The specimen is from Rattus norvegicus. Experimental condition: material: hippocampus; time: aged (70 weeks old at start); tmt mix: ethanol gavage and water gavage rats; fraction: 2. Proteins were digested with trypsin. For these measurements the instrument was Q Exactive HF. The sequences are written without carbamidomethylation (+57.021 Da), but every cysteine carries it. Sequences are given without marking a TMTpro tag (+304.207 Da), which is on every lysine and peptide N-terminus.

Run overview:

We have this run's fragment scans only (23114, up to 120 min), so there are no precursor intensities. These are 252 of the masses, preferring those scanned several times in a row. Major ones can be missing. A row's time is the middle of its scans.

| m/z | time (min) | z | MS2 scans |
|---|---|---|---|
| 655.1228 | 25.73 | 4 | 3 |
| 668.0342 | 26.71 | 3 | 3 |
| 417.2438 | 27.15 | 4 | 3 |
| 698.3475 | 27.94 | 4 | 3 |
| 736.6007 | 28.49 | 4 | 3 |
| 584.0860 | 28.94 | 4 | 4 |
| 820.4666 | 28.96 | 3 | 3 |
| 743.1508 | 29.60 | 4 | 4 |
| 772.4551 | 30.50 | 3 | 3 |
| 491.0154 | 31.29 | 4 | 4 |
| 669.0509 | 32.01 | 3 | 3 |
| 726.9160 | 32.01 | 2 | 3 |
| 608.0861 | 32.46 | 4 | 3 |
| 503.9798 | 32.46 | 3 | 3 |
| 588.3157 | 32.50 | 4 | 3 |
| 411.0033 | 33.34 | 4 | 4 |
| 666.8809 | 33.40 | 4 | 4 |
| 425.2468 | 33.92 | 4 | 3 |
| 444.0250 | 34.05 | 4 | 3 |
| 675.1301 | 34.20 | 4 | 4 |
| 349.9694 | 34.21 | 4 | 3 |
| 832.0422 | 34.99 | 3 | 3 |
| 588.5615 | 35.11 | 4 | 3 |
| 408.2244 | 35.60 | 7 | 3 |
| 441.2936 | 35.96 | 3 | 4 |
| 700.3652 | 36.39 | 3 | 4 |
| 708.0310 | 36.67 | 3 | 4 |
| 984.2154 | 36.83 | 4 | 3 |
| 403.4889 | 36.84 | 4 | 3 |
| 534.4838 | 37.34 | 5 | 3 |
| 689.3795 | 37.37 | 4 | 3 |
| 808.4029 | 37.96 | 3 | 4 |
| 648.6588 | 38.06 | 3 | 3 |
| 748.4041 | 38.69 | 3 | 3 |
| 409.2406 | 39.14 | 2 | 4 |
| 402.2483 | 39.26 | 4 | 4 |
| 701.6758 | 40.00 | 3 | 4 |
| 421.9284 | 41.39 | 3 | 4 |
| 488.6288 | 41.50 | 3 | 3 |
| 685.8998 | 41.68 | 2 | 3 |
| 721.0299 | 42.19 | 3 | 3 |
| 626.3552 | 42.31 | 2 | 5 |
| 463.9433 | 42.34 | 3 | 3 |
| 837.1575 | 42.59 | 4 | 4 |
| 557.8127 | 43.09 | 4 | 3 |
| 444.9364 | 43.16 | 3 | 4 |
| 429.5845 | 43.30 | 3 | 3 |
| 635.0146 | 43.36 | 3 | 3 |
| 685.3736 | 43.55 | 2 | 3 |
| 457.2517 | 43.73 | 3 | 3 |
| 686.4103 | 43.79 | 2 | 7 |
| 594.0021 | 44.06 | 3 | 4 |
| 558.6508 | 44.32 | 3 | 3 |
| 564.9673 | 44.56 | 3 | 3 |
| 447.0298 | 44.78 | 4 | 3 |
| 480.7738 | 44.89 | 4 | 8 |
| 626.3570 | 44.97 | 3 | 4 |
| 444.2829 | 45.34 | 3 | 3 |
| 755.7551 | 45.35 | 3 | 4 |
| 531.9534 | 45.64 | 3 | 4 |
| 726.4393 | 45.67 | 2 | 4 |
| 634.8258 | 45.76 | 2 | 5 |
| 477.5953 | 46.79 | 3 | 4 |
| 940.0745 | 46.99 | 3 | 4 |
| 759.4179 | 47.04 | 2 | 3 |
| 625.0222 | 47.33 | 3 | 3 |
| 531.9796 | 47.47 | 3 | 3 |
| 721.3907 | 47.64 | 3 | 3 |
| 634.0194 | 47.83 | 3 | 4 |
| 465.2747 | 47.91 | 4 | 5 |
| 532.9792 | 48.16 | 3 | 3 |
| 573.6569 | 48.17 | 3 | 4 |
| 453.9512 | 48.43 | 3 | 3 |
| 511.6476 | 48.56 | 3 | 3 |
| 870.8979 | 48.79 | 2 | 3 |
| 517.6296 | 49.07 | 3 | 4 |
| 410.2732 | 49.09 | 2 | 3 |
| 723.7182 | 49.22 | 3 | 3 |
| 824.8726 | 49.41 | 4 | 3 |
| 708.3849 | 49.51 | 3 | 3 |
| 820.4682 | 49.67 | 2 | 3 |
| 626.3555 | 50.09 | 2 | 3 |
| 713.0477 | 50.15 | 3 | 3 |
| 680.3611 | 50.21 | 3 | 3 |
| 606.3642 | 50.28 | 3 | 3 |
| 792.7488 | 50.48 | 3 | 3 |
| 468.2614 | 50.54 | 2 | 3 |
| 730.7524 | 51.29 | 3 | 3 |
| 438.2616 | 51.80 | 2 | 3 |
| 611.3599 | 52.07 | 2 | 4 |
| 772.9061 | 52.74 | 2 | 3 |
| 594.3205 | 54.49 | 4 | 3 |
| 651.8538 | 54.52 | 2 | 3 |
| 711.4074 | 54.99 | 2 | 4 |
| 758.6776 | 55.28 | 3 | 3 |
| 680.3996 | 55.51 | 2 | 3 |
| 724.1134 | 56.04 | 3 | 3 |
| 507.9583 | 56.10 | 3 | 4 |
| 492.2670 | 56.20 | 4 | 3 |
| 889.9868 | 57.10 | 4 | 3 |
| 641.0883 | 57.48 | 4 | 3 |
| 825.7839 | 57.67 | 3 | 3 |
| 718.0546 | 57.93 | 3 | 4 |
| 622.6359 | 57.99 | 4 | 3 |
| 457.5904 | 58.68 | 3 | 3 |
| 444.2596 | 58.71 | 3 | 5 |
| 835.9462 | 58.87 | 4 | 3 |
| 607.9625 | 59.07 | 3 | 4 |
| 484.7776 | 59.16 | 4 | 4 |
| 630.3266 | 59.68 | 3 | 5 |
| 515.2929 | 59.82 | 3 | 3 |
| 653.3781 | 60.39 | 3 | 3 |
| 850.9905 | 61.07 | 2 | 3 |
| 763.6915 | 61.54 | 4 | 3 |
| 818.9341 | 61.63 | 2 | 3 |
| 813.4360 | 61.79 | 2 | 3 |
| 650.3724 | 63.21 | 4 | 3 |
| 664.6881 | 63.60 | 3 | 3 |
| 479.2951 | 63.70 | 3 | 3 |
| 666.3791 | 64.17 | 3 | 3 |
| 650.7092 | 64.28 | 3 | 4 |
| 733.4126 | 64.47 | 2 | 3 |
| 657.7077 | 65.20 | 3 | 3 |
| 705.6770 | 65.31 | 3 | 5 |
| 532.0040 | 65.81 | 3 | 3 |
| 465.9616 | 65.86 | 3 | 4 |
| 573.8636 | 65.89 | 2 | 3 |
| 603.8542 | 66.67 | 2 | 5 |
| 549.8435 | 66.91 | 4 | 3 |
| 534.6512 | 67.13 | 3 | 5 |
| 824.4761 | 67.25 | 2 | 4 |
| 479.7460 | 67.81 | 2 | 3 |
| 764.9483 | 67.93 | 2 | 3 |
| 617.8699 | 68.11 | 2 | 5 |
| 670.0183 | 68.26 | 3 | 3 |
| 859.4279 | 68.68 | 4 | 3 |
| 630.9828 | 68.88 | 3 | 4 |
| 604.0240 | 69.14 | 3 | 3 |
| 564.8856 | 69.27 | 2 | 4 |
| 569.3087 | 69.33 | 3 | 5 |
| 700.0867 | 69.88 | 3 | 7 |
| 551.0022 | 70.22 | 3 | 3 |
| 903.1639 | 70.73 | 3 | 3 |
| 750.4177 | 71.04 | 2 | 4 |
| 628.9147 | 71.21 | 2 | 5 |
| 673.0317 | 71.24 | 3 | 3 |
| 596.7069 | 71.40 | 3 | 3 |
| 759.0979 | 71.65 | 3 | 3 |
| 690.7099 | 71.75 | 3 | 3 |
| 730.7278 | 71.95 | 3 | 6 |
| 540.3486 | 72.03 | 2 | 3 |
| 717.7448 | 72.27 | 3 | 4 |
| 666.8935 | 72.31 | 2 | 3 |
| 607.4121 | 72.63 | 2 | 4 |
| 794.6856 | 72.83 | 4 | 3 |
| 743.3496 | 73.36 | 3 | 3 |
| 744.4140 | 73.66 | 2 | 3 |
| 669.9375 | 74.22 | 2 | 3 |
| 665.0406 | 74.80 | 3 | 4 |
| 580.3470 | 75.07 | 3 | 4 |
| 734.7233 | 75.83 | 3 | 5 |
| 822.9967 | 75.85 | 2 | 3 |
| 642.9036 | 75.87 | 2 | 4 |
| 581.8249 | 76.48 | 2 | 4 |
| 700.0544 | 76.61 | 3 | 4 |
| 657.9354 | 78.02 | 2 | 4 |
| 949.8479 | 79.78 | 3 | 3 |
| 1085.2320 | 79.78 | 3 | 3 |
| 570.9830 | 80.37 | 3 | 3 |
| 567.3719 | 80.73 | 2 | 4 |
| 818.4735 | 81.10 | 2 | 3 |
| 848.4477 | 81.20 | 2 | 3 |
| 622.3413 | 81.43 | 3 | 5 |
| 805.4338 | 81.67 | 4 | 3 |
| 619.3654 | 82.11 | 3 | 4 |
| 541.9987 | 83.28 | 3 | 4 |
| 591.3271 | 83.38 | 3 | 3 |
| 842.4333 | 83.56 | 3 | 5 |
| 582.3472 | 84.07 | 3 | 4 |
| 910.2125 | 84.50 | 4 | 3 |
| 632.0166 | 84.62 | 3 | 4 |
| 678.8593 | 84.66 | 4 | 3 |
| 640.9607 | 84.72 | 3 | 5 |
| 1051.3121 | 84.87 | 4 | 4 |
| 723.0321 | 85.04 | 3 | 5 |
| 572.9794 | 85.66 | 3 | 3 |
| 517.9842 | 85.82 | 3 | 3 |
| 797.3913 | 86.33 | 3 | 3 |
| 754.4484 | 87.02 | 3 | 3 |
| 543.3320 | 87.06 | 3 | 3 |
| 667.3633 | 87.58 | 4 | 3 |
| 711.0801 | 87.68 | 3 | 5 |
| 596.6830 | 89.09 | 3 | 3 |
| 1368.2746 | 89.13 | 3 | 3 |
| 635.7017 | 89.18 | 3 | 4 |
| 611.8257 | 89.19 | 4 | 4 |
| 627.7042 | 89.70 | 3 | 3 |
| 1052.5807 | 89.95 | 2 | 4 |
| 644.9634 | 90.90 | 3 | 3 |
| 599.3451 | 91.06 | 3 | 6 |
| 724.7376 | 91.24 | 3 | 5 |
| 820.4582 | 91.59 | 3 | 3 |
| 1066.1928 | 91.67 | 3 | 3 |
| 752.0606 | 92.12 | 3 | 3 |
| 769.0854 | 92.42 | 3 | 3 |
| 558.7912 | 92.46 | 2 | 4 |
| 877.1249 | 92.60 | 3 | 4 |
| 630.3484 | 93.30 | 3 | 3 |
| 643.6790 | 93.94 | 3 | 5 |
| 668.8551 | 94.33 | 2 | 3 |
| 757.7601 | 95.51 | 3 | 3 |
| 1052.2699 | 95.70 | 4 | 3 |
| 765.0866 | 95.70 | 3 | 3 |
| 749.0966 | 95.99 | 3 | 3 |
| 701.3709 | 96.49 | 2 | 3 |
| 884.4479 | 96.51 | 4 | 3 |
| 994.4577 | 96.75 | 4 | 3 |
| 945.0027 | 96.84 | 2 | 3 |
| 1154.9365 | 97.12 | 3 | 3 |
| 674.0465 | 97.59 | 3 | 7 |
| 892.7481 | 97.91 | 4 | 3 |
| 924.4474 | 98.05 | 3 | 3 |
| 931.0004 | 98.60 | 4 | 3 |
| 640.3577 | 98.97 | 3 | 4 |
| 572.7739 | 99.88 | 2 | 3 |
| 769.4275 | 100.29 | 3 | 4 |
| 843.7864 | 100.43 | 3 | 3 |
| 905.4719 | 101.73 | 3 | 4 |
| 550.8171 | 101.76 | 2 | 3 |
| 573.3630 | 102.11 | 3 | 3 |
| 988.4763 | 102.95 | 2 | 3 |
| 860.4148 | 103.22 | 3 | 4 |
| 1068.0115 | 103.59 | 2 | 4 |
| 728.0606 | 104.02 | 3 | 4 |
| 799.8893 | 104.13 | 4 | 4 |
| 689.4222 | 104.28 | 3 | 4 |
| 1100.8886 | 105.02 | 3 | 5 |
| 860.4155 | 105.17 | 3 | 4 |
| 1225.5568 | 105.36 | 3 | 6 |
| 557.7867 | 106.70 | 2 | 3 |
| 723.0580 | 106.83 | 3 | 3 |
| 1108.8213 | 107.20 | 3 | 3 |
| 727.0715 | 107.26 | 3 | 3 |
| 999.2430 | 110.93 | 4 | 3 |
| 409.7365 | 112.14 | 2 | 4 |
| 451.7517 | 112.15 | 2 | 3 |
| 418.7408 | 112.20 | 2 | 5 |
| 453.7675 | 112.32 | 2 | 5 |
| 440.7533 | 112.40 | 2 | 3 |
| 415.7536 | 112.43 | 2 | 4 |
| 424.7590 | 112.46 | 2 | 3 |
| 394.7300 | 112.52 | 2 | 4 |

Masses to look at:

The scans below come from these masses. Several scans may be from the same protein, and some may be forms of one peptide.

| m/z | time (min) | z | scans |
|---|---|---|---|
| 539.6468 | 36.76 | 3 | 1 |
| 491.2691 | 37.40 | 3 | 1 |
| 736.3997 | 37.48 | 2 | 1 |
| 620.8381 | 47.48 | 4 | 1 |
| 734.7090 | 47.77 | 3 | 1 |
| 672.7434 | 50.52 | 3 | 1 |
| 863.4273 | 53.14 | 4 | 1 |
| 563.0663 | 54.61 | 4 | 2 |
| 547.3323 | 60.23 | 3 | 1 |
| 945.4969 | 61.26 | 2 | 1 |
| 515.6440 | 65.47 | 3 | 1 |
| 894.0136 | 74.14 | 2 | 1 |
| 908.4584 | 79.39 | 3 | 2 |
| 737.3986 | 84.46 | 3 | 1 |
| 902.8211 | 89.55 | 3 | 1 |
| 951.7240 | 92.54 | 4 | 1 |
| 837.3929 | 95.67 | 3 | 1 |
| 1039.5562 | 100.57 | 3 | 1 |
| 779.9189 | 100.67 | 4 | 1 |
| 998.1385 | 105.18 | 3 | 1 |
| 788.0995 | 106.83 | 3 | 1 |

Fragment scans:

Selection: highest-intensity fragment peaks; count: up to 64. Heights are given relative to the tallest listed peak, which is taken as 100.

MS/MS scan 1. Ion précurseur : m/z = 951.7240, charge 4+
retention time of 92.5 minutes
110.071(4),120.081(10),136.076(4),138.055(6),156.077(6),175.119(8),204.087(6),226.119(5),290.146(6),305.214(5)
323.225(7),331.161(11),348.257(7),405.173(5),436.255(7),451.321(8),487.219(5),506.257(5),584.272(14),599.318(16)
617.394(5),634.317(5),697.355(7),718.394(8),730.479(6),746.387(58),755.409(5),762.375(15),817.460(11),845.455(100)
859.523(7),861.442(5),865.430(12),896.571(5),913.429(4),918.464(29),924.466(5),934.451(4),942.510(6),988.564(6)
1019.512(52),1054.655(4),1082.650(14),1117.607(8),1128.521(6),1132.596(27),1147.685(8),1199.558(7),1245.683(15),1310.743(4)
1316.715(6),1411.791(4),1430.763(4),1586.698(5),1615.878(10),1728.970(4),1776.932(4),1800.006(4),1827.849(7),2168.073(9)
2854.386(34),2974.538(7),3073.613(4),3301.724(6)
Fragment assignments: 120.08: F immonium | 136.08: Y immonium | 175.12: y1 | 305.21: whole tag | 331.16: int(QTT) | 436.26: b1 | 487.22: int(PPYE) | 506.26: y4 | 584.27: int(PPPYE) | 599.32: b2 | 634.32: y5 | 697.36: int(PPPYEL) | 718.39: a3 | 746.39: b3 | 762.38: y6 | 817.46: a4 | 845.46: b4 | 861.44: y7 | 918.46: y8 | 942.51: b5 | 1019.51: y9 | 1132.60: y10 | 1245.68: y11 | 1430.76: y13
Top candidate: MYFVPPPYELSESQASENGQLITGVQQTTER [very strong, 99%]

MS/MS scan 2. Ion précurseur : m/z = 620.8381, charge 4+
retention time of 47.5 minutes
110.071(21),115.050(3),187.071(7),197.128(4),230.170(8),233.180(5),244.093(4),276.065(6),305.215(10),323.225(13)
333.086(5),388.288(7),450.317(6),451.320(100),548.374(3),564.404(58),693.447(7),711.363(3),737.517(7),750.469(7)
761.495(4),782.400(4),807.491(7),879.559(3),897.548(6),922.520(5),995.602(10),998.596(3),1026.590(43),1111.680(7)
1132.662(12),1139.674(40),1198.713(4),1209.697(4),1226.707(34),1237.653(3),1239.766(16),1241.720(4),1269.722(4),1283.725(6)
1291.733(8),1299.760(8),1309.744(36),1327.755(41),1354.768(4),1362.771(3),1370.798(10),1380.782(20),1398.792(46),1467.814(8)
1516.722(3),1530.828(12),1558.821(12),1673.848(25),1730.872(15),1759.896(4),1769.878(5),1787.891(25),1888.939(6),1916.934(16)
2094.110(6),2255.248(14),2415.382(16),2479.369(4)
Fragment assignments: 115.05: int(GG) | 187.07: int(GE) | 244.09: int(GGE) | 276.07: int(CD) | 305.22: whole tag | 333.09: int(CDG) | 451.32: y1 | 564.40: y2 | 693.45: y3 | 737.52: b1 | 750.47: y4 | 807.49: y5 | 897.55: b2 | 922.52: y6 | 998.60: a3 | 1026.59: b3 | 1111.68: a4 | 1139.67: b4 | 1198.71: a5 | 1226.71: b5 | 1299.76: a6 | 1309.74: b6-18 | 1327.76: b6 | 1370.80: a7 | 1380.78: b7-18 | 1398.79: b7 | 1530.83: a8 | 1558.82: b8 | 1673.85: b9 | 1730.87: b10 | 1759.90: a11 | 1769.88: b11-18 | 1787.89: b11 | 1888.94: a12 | 1916.93: b12
Top candidate: KCELSTACDGGELK [very strong, 99%]

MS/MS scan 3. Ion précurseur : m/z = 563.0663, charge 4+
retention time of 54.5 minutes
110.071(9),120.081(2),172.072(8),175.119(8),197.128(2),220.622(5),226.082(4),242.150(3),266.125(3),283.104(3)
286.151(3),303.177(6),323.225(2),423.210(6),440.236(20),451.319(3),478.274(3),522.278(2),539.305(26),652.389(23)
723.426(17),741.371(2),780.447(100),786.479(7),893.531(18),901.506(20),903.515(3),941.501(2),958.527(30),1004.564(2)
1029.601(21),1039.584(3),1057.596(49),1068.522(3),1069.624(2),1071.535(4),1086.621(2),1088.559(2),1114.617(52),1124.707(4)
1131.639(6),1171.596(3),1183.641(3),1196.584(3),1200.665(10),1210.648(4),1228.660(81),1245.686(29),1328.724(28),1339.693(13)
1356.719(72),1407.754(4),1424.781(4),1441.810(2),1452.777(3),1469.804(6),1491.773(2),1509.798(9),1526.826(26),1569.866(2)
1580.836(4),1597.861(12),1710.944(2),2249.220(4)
Fragment assignments: 110.07: H immonium | 172.07: int(GN) | 175.12: y1 | 220.62: y3^2 | 242.15: int(QL) | 266.13: int(HQ) | 286.15: y2-17 | 303.18: y2 | 423.21: y3-17 | 440.24: y3 | 478.27: int(LVHQ) | 522.28: y4-17 | 539.31: y4 | 652.39: y5 | 723.43: y6 | 780.45: y7 | 786.48: b4 | 893.53: y8 | 901.51: b5 | 941.50: b6-17 | 958.53: b6 | 1004.56: y9-17 | 1029.60: a7 | 1039.58: b7-18 | 1057.60: b7 | 1086.62: a8 | 1114.62: b8 | 1200.67: a9 | 1210.65: b9-18 | 1228.66: b9 | 1328.72: a10 | 1339.69: b10-17 | 1356.72: b10 | 1441.81: a11 | 1452.78: b11-17 | 1469.80: b11 | 1509.80: b12-17 | 1526.83: b12 | 1569.87: a13 | 1580.84: b13-17 | 1597.86: b13 | 1710.94: b14
Top candidate: RPLDDGVGNQLGALVHQR [very strong, 99%]

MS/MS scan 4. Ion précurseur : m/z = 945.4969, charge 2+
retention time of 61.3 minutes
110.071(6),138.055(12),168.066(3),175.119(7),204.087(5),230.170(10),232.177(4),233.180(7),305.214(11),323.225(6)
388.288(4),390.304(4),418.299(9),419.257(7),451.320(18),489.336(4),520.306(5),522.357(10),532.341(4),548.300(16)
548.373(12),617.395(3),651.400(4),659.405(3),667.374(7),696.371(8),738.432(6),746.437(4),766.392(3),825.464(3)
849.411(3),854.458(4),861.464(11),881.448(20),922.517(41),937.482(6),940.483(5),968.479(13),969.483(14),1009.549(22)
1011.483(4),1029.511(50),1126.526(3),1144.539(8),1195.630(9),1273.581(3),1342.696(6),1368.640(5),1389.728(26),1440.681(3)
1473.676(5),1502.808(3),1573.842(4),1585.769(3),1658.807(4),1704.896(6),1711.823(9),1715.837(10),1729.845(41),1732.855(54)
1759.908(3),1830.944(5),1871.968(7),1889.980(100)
Fragment assignments: 305.21: whole tag | 419.26: b1 | 451.32: y1 | 520.31: a2 | 522.36: y2 | 548.30: b2 | 651.40: y3 | 667.37: a3 | 738.43: y4 | 825.46: y5 | 881.45: b4 | 922.52: y6 | 940.48: a5 | 968.48: b5 | 969.48: b5 M+1 | 1009.55: y7 | 1195.63: y8 | 1342.70: y9 | 1368.64: b9 | 1889.98: prec
Top candidate: NEFWSPSSEAK [very strong, 99%]

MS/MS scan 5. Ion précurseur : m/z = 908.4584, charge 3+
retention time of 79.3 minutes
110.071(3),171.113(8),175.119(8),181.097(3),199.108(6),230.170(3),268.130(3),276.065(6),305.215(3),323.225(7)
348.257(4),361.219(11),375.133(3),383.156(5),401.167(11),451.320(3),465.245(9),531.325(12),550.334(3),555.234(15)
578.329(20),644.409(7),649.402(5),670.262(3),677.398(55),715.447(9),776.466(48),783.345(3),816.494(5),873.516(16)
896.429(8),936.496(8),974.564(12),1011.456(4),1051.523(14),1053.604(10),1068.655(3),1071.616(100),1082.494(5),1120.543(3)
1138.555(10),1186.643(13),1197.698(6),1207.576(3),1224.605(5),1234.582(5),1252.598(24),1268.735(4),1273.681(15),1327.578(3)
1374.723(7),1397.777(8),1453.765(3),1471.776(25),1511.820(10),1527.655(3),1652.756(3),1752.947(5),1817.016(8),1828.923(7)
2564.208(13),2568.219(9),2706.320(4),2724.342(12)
Fragment assignments: 171.11: int(LG) | 175.12: y1 | 181.10: int(PT-18) | 199.11: int(PT) | 276.07: int(CD) | 305.22: whole tag | 361.22: y3 | 375.13: int(VCD) | 401.17: int(PTSD) | 465.25: b1 | 531.33: y5 | 550.33: a2 | 578.33: b2 | 644.41: y6 | 649.40: a3 | 677.40: b3 | 715.45: y7 | 776.47: b4 | 816.49: y8 | 873.52: y9 | 936.50: b5 | 974.56: y10 | 1051.52: b6 | 1053.60: y11-18 | 1071.62: y11 | 1120.54: b7-18 | 1138.56: b7 | 1186.64: y12 | 1224.61: a8 | 1234.58: b8-18 | 1252.60: b8 | 1273.68: y13 | 1374.72: y14 | 1453.77: y15-18 | 1471.78: y15 | 1652.76: b12
Top candidate: CLVVCDSNPTSDPTGTALGISVR [very strong, 99%]

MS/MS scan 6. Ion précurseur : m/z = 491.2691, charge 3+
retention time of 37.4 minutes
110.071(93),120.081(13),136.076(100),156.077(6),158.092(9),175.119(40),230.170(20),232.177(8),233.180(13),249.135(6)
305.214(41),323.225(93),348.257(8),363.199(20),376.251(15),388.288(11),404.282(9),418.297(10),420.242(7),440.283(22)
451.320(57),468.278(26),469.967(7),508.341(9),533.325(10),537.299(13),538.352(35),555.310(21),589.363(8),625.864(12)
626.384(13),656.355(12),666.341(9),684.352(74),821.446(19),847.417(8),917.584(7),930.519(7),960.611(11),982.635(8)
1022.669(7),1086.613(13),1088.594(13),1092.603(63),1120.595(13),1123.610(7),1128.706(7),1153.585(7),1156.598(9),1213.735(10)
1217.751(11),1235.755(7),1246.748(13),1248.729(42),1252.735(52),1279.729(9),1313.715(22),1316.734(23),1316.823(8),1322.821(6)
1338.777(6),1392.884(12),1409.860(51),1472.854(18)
Fragment assignments: 136.08: Y immonium | 305.21: whole tag | 440.28: a1 | 451.32: y1 | 468.28: b1 | 537.30: b2-18 | 538.35: y2 | 555.31: b2 | 656.36: a3 | 666.34: b3-18 | 684.35: b3 | 847.42: b4
Top candidate: YSEYSSK [very strong, 99%]

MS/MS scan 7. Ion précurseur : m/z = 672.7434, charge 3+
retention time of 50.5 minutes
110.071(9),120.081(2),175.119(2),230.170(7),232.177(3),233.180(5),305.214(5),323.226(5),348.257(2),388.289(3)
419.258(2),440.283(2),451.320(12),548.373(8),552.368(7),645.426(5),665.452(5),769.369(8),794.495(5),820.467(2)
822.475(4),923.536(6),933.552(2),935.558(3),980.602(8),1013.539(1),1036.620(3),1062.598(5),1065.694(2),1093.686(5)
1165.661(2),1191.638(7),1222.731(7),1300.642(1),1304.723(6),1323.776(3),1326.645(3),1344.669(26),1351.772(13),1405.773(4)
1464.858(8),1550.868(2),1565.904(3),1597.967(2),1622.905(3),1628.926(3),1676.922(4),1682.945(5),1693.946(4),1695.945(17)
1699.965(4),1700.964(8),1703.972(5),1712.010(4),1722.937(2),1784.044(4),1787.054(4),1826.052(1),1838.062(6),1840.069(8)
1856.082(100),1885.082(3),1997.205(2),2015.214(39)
Fragment assignments: 305.21: whole tag | 419.26: b1 | 451.32: y1 | 552.37: y2 | 665.45: y3 | 794.50: y4 | 923.54: y5 | 980.60: b3 | 1036.62: y6 | 1065.69: a4 | 1093.69: b4 | 1165.66: y7 | 1222.73: b5 | 1323.78: a6 | 1351.77: b6 | 1464.86: b7 | 1565.90: b8 | 1597.97: y8
Top candidate: NKEIEELTK [very strong, 99%]

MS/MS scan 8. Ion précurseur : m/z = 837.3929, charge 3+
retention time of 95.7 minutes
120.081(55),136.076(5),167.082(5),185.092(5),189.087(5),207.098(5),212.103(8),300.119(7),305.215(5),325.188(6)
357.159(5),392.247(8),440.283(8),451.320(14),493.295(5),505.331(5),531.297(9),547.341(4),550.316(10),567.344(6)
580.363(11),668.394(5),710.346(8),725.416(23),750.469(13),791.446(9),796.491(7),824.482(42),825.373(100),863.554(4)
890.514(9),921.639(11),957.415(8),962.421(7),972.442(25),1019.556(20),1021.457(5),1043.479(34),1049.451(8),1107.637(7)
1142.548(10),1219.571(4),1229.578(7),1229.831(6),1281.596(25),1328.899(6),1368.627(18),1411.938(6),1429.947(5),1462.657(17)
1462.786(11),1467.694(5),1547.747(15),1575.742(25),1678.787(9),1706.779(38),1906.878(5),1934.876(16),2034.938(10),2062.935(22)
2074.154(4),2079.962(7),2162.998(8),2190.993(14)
Fragment assignments: nothing assigned
Top candidate: no peptide assigned

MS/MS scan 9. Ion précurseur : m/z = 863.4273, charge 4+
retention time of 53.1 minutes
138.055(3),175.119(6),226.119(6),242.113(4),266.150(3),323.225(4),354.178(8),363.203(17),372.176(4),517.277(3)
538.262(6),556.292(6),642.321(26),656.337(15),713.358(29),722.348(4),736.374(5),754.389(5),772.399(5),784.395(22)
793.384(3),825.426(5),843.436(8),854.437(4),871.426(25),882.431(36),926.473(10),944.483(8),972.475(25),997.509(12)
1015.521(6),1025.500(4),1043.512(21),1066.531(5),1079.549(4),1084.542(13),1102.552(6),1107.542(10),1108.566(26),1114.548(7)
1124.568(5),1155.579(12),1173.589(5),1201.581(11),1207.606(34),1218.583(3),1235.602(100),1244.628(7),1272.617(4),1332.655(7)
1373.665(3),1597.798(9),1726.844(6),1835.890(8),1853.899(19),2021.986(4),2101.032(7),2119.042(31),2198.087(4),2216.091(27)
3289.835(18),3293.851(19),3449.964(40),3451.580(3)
Fragment assignments: nothing assigned
Top candidate: not identified

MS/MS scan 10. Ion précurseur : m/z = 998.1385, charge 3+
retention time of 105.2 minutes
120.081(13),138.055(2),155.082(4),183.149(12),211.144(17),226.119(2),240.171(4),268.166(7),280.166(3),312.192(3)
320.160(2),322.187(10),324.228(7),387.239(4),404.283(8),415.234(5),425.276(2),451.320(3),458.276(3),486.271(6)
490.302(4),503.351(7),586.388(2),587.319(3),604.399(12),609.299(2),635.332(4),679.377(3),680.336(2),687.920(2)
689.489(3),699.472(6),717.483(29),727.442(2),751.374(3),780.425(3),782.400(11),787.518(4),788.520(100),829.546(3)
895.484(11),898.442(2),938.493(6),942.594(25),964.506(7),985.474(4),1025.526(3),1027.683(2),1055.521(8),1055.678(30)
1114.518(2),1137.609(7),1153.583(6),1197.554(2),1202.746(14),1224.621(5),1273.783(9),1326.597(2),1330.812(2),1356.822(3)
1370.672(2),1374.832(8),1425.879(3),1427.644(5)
Fragment assignments: 120.08: F immonium | 322.19: y2 | 609.30: y5 | 635.33: b4 | 680.34: y6 | 751.37: y7 | 782.40: b5 | 895.48: b6 | 898.44: y8 | 985.47: y9 | 1055.52: b7 | 1114.52: y10 | 1197.55: y11-64 | 1326.60: y12-64 | 1370.67: b10-18 | 1427.64: y13-64
Top candidate: SGEGFLCVFSITEM(ox)ESFAATADFR [strong, 90%]

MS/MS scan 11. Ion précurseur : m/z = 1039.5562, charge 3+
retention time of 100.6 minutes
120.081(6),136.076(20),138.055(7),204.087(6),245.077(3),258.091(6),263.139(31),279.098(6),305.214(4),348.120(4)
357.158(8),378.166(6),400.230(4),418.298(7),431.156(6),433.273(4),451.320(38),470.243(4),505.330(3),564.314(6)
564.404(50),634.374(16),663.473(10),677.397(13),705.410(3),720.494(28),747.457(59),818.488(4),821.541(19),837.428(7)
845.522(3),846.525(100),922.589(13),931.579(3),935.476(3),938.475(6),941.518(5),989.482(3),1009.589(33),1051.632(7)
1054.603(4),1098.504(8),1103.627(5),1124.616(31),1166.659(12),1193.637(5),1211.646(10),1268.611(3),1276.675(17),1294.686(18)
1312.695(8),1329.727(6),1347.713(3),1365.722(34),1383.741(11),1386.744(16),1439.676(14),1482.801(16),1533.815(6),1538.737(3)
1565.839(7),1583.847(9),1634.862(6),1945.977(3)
Fragment assignments: 120.08: F immonium | 136.08: Y immonium | 245.08: int(DE) | 263.14: int(VY) | 279.10: int(YD) | 305.21: whole tag | 378.17: int(VYD) | 418.30: b1 | 451.32: y1 | 505.33: b2 | 564.40: y2 | 634.37: b3 | 663.47: y3 | 720.49: y4 | 747.46: b4 | 821.54: y5 | 846.53: b5 | 922.59: y6 | 1009.59: b6 | 1051.63: y7 | 1124.62: b7 | 1166.66: y8 | 1193.64: b8-18 | 1211.65: b8 | 1294.69: b9-18 | 1312.70: b9 | 1329.73: y9 | 1365.72: b10-18 | 1383.74: b10 | 1386.74: y10 | 1482.80: b11 | 1533.82: y11 | 1565.84: b12-18 | 1583.85: b12 | 1634.86: y12
Top candidate: LSEIVYDSTAVTFGYDETTGVLK [very strong, 99%]

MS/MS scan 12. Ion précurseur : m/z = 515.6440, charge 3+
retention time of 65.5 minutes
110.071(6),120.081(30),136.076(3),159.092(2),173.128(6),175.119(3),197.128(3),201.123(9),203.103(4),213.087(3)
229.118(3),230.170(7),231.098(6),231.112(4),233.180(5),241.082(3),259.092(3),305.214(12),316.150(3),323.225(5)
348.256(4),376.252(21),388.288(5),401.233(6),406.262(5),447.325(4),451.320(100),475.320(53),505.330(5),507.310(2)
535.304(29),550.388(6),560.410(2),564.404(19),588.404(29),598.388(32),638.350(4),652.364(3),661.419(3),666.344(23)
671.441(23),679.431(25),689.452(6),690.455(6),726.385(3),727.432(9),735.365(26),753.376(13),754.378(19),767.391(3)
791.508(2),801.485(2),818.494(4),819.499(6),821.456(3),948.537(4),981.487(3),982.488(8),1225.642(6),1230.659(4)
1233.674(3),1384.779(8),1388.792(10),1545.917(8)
Fragment assignments: 120.08: F immonium | 203.10: int(TE-28) | 213.09: int(TE-18) | 231.10: int(TE) | 241.08: int(EE-18) | 259.09: int(EE) | 305.21: whole tag | 348.26: a1 | 376.25: b1 | 447.33: a2 | 451.32: y1 | 475.32: b2 | 560.41: a3 | 588.40: b3 | 598.39: y2 | 671.44: b4-18 | 689.45: b4 | 727.43: y3 | 818.49: b5
Top candidate: AVITEEFK [very strong, 99%]

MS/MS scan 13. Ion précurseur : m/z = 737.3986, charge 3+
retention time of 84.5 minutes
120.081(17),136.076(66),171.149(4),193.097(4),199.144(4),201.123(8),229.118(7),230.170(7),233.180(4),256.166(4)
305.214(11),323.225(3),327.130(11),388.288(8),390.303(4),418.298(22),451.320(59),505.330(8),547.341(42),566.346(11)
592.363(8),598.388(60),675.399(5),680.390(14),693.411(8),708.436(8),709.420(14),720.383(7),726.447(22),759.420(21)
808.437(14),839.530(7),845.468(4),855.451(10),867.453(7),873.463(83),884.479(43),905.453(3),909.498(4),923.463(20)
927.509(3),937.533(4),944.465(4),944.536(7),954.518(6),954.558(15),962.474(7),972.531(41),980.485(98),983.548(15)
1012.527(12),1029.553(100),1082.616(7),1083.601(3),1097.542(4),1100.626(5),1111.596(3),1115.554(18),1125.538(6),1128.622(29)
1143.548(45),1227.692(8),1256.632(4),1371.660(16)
Fragment assignments: 120.08: F immonium | 136.08: Y immonium | 201.12: int(ID-28) | 229.12: int(ID) | 305.21: whole tag | 390.30: a1 | 418.30: b1 | 451.32: y1 | 505.33: b2 | 592.36: b3 | 598.39: y2 | 675.40: b4-18 | 693.41: b4 | 708.44: y3-18 | 709.42: y3-17 | 726.45: y3 | 808.44: b5 | 839.53: y4 | 905.45: b6-18 | 923.46: b6 | 937.53: y5-17 | 954.56: y5 | 962.47: b7-18 | 980.49: b7 | 1115.55: a8 | 1125.54: b8-18 | 1143.55: b8 | 1256.63: b9 | 1371.66: b10
Top candidate: LSSTDDGYIDLQFK [very strong, 99%]

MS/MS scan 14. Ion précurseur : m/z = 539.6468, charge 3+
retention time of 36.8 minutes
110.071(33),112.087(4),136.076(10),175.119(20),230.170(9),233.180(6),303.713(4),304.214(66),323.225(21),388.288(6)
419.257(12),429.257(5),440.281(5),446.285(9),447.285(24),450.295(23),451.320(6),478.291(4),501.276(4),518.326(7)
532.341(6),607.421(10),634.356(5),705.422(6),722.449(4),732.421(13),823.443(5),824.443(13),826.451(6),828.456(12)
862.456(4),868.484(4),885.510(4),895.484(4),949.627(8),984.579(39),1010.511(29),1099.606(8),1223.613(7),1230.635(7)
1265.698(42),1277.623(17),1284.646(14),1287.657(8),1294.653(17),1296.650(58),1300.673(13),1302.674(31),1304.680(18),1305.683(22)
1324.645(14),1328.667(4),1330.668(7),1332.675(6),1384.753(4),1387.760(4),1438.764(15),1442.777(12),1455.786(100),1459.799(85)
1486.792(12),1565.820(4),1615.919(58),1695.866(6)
Fragment assignments: 112.09: R-17 immonium | 136.08: Y immonium | 175.12: y1 | 304.21: y2^2 | 419.26: b1 | 518.33: b2 | 607.42: y2 | 705.42: y3-17 | 722.45: y3 | 732.42: b4 | 868.48: y4-17 | 885.51: y4 | 895.48: b5 | 984.58: y5 | 1010.51: b6 | 1099.61: y6
Top candidate: NVDVYDKR [very strong, 99%]

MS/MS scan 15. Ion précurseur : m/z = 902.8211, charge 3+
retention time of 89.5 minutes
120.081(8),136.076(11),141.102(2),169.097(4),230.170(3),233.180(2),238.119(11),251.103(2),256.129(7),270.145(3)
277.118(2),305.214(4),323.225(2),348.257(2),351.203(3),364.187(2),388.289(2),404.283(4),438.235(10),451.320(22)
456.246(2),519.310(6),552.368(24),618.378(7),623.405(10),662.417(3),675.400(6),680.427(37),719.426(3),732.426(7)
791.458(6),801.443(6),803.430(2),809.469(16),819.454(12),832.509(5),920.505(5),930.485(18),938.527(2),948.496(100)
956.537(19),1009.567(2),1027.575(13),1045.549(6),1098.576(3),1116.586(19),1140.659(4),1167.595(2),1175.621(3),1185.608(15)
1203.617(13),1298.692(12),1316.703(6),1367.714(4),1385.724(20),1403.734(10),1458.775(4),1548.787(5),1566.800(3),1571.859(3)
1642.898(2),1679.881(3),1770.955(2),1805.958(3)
Fragment assignments: 120.08: F immonium | 136.08: Y immonium | 141.10: int(PA-28) | 169.10: int(PA) | 238.12: int(PAS-18) | 251.10: int(SY) | 256.13: int(PAS) | 277.12: int(FE) | 305.21: whole tag | 364.19: int(LSY) | 404.28: b1 | 451.32: y1 | 456.25: int(PASLS) | 519.31: b2 | 552.37: y2 | 618.38: b3 | 623.41: y3 | 662.42: y4-18 | 675.40: b4 | 680.43: y4 | 732.43: b5 | 791.46: y5-18 | 801.44: b6-18 | 809.47: y5 | 819.45: b6 | 920.51: a7 | 930.49: b7-18 | 938.53: y6-18 | 948.50: b7 | 956.54: y6 | 1009.57: y7-18 | 1027.58: y7 | 1045.55: b8 | 1098.58: b9-18 | 1116.59: b9 | 1140.66: y8 | 1175.62: a10 | 1185.61: b10-18 | 1203.62: b10 | 1298.69: b11-18 | 1316.70: b11 | 1385.72: b12-18 | 1403.73: b12 | 1548.79: b13-18 | 1566.80: b13 | 1679.88: b14
Top candidate: VDVGGSEPASLSYLAFEGATK [very strong, 99%]

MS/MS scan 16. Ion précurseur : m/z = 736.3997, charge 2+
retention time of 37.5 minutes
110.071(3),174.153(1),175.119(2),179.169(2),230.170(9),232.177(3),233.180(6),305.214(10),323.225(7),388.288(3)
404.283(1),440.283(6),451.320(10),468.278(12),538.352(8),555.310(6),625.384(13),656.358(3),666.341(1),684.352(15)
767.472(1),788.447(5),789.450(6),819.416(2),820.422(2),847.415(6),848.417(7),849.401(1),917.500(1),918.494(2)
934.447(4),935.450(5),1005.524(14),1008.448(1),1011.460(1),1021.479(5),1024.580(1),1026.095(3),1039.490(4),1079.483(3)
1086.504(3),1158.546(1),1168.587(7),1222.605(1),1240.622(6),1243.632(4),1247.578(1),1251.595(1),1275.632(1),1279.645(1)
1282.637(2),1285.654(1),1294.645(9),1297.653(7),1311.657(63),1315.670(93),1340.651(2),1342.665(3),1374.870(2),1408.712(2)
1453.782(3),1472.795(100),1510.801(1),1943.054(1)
The same neutral mass as scan 6, in a different charge state and at about the same time. Recurring here: scan 6's b1, b2, b3, b4, y1 and y2.
Fragment assignments: 305.21: whole tag | 440.28: a1 | 451.32: y1 | 468.28: b1 | 538.35: y2 | 555.31: b2 | 625.38: y3 | 656.36: a3 | 666.34: b3-18 | 684.35: b3 | 788.45: y4 | 819.42: a4 | 847.42: b4 | 934.45: b5 | 1021.48: b6
Top candidate: YSEYSSK [very strong, 99%]

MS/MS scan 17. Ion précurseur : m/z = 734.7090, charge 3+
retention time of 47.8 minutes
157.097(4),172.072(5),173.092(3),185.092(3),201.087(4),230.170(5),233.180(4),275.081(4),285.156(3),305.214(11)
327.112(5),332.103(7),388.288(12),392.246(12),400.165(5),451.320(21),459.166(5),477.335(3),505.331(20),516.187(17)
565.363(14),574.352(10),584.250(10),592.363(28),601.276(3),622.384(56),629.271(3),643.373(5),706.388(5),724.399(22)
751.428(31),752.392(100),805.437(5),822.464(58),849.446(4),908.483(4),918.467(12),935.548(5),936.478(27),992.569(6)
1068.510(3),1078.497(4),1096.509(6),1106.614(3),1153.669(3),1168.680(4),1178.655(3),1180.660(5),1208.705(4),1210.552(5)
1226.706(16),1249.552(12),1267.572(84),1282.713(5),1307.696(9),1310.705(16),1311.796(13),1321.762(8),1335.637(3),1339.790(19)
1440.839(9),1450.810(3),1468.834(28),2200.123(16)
Fragment assignments: 157.10: int(PS-28) | 172.07: int(NG) | 173.09: int(AE-28) | 185.09: int(PS) | 201.09: int(AE) | 275.08: int(CN) | 285.16: int(NGL) | 305.21: whole tag | 332.10: int(CNG) | 392.25: b1 | 451.32: y1 | 459.17: int(PSCN) | 477.34: a2 | 505.33: b2 | 516.19: int(PSCNG) | 565.36: y2 | 574.35: b3-18 | 592.36: b3 | 622.38: y3 | 629.27: int(PSCNGL) | 724.40: a4 | 751.43: y4 | 752.39: b4 | 805.44: y5-17 | 822.46: y5 | 849.45: b5 | 908.48: a6 | 918.47: b6-18 | 935.55: y6 | 936.48: b6 | 992.57: y7 | 1068.51: a7 | 1078.50: b7-18 | 1096.51: b7 | 1106.61: y8 | 1210.55: b8 | 1249.55: b9-18 | 1267.57: b9
Top candidate: SISCPSCNGLAEGNK [very strong, 99%]

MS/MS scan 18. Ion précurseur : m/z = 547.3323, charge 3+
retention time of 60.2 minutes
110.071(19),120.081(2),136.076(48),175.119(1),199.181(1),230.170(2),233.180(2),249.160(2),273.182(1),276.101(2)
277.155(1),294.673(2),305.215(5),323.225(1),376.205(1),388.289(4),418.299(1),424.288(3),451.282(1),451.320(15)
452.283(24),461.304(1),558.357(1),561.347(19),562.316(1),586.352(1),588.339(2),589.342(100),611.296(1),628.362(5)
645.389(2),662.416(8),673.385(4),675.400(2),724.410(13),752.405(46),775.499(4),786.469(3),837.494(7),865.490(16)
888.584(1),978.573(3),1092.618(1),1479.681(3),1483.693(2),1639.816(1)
Fragment assignments: 110.07: H immonium | 120.08: F immonium | 136.08: Y immonium | 249.16: int(YL-28) | 277.16: int(YL) | 305.22: whole tag | 424.29: a1 | 451.32: y1 | 452.28: b1 | 561.35: a2 | 589.34: b2 | 645.39: y3-17 | 662.42: y3 | 724.41: a3 | 752.41: b3 | 775.50: y4 | 837.49: a4 | 865.49: b4 | 888.58: y5 | 978.57: b5 | 1092.62: b6
Top candidate: FHYLLNPK [very strong, 99%]

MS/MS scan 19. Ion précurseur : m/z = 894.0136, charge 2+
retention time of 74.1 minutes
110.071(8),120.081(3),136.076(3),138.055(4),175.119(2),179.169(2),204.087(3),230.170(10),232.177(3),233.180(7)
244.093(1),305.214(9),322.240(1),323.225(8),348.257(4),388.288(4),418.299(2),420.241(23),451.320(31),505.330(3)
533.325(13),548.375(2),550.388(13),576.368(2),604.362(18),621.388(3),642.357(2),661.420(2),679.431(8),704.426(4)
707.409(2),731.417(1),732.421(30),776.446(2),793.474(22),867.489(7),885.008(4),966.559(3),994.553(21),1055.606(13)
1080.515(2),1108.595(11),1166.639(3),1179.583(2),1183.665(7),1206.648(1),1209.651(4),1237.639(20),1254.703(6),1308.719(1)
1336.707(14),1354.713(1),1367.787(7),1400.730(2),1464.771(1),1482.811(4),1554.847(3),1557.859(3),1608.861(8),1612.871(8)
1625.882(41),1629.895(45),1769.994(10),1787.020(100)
Fragment assignments: 136.08: Y immonium | 244.09: int(NE) | 305.21: whole tag | 420.24: b1 | 451.32: y1 | 505.33: a2 | 533.33: b2 | 550.39: y2 | 576.37: a3 | 604.36: b3 | 661.42: y3-18 | 679.43: y3 | 704.43: a4 | 732.42: b4 | 776.45: y4-17 | 793.47: y4 | 885.01: prec-18^2 | 966.56: a6 | 994.55: b6 | 1055.61: y6 | 1108.60: b7 | 1166.64: y7-17 | 1183.67: y7 | 1209.65: a8 | 1237.64: b8 | 1254.70: y8 | 1308.72: a9 | 1336.71: b9 | 1367.79: y9 | 1787.02: prec
Top candidate: DLAQYVNEVK [very strong, 99%]

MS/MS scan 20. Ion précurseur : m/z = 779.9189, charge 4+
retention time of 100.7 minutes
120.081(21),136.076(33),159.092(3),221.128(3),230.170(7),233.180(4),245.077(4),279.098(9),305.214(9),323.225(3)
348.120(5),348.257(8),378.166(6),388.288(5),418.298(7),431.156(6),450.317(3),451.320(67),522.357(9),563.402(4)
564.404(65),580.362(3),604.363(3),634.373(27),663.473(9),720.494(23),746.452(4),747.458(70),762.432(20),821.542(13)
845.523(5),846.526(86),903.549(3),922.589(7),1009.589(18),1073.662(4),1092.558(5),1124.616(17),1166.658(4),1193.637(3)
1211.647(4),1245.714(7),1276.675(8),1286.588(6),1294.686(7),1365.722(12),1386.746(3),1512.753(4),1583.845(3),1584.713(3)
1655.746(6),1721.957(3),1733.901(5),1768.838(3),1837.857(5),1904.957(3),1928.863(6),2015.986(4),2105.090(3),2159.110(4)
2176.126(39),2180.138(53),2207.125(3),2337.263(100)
Same neutral mass as scan 11, in a different charge state and at about the same time. The peaks in common include that scan's y1, y2, y3, y4, y5, y6, y8 and y10.
Fragment assignments: 120.08: F immonium | 136.08: Y immonium | 245.08: int(DE) | 279.10: int(YD) | 305.21: whole tag | 378.17: int(VYD) | 418.30: b1 | 451.32: y1 | 564.40: y2 | 634.37: b3 | 663.47: y3 | 720.49: y4 | 747.46: b4 | 821.54: y5 | 846.53: b5 | 922.59: y6 | 1009.59: b6 | 1124.62: b7 | 1166.66: y8 | 1193.64: b8-18 | 1211.65: b8 | 1294.69: b9-18 | 1365.72: b10-18 | 1386.75: y10 | 1583.85: b12
Top candidate: LSEIVYDSTAVTFGYDETTGVLK [very strong, 99%]

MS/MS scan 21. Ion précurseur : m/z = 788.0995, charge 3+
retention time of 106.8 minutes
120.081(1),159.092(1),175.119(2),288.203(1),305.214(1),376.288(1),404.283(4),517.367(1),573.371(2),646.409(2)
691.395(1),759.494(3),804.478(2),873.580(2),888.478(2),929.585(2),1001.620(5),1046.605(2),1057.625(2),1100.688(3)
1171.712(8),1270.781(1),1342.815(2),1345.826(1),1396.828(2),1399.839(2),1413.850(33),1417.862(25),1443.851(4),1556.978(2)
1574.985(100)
Fragment assignments: 159.09: W immonium | 175.12: y1 | 288.20: y2 | 305.21: whole tag | 691.40: b4 | 804.48: b5 | 888.48: y8 | 1046.61: b7
Top candidate: N(deam)GLTLIELWEGLTVDDIR [strong, 85%]

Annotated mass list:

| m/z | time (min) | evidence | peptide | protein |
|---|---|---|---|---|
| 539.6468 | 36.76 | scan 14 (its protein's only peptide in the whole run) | NVDVYDKR | Eif4g2 (rests on one peptide) |
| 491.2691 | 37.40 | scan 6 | YSEYSSK | Dgkg |
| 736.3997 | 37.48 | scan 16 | YSEYSSK | Dgkg |
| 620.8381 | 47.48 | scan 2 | KCELSTACDGGELK | Dgkg |
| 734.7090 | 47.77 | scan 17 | SISCPSCNGLAEGNK | Tenm2 |
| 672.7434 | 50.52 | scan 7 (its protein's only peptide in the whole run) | NKEIEELTK | Tacc2 (rests on one peptide) |
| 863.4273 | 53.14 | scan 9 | unknown | - |
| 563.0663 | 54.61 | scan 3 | RPLDDGVGNQLGALVHQR | Fubp3 |
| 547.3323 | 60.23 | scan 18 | FHYLLNPK | Dgkg |
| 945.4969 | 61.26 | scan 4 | NEFWSPSSEAK | Arhgap25 |
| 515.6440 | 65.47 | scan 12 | AVITEEFK | Fubp3 |
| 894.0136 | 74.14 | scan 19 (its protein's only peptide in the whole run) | DLAQYVNEVK | Vav3 (rests on one peptide) |
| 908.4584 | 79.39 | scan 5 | CLVVCDSNPTSDPTGTALGISVR | Cbln1 |
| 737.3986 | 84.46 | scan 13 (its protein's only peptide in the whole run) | LSSTDDGYIDLQFK | Tmem230 (rests on one peptide) |
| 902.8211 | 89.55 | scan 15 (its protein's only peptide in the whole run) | VDVGGSEPASLSYLAFEGATK | Exosc3 (rests on one peptide) |
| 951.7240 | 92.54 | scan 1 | MYFVPPPYELSESQASENGQLITGVQQTTER | Tenm2 |
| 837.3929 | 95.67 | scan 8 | unknown | - |
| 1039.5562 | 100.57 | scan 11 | LSEIVYDSTAVTFGYDETTGVLK | Tenm2 |
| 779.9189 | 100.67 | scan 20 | LSEIVYDSTAVTFGYDETTGVLK | Tenm2 |
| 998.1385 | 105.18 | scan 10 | SGEGFLCVFSITEM(ox)ESFAATADFR | Rala |
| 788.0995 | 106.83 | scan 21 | N(deam)GLTLIELWEGLTVDDIR | Oxct1 |

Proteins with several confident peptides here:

- Scans 1, 11, 17 and 20: 3 peptides of Teneurin-2 (Tenm2, Q9R1K2). These scans cover residues 1222-1236, 2028-2050 and 2502-2532 of its 2774 residues.
- Scans 2, 6, 16 and 18: 3 peptides of Diacylglycerol kinase gamma (Dgkg, P49620). These scans cover residues 20-26, 373-386 and 452-459 of its 788 residues.
- Scans 3 and 12: 2 peptides of Far upstream element binding protein 3 (Fubp3, G3V829). These scans cover residues 58-83 of its 575 residues.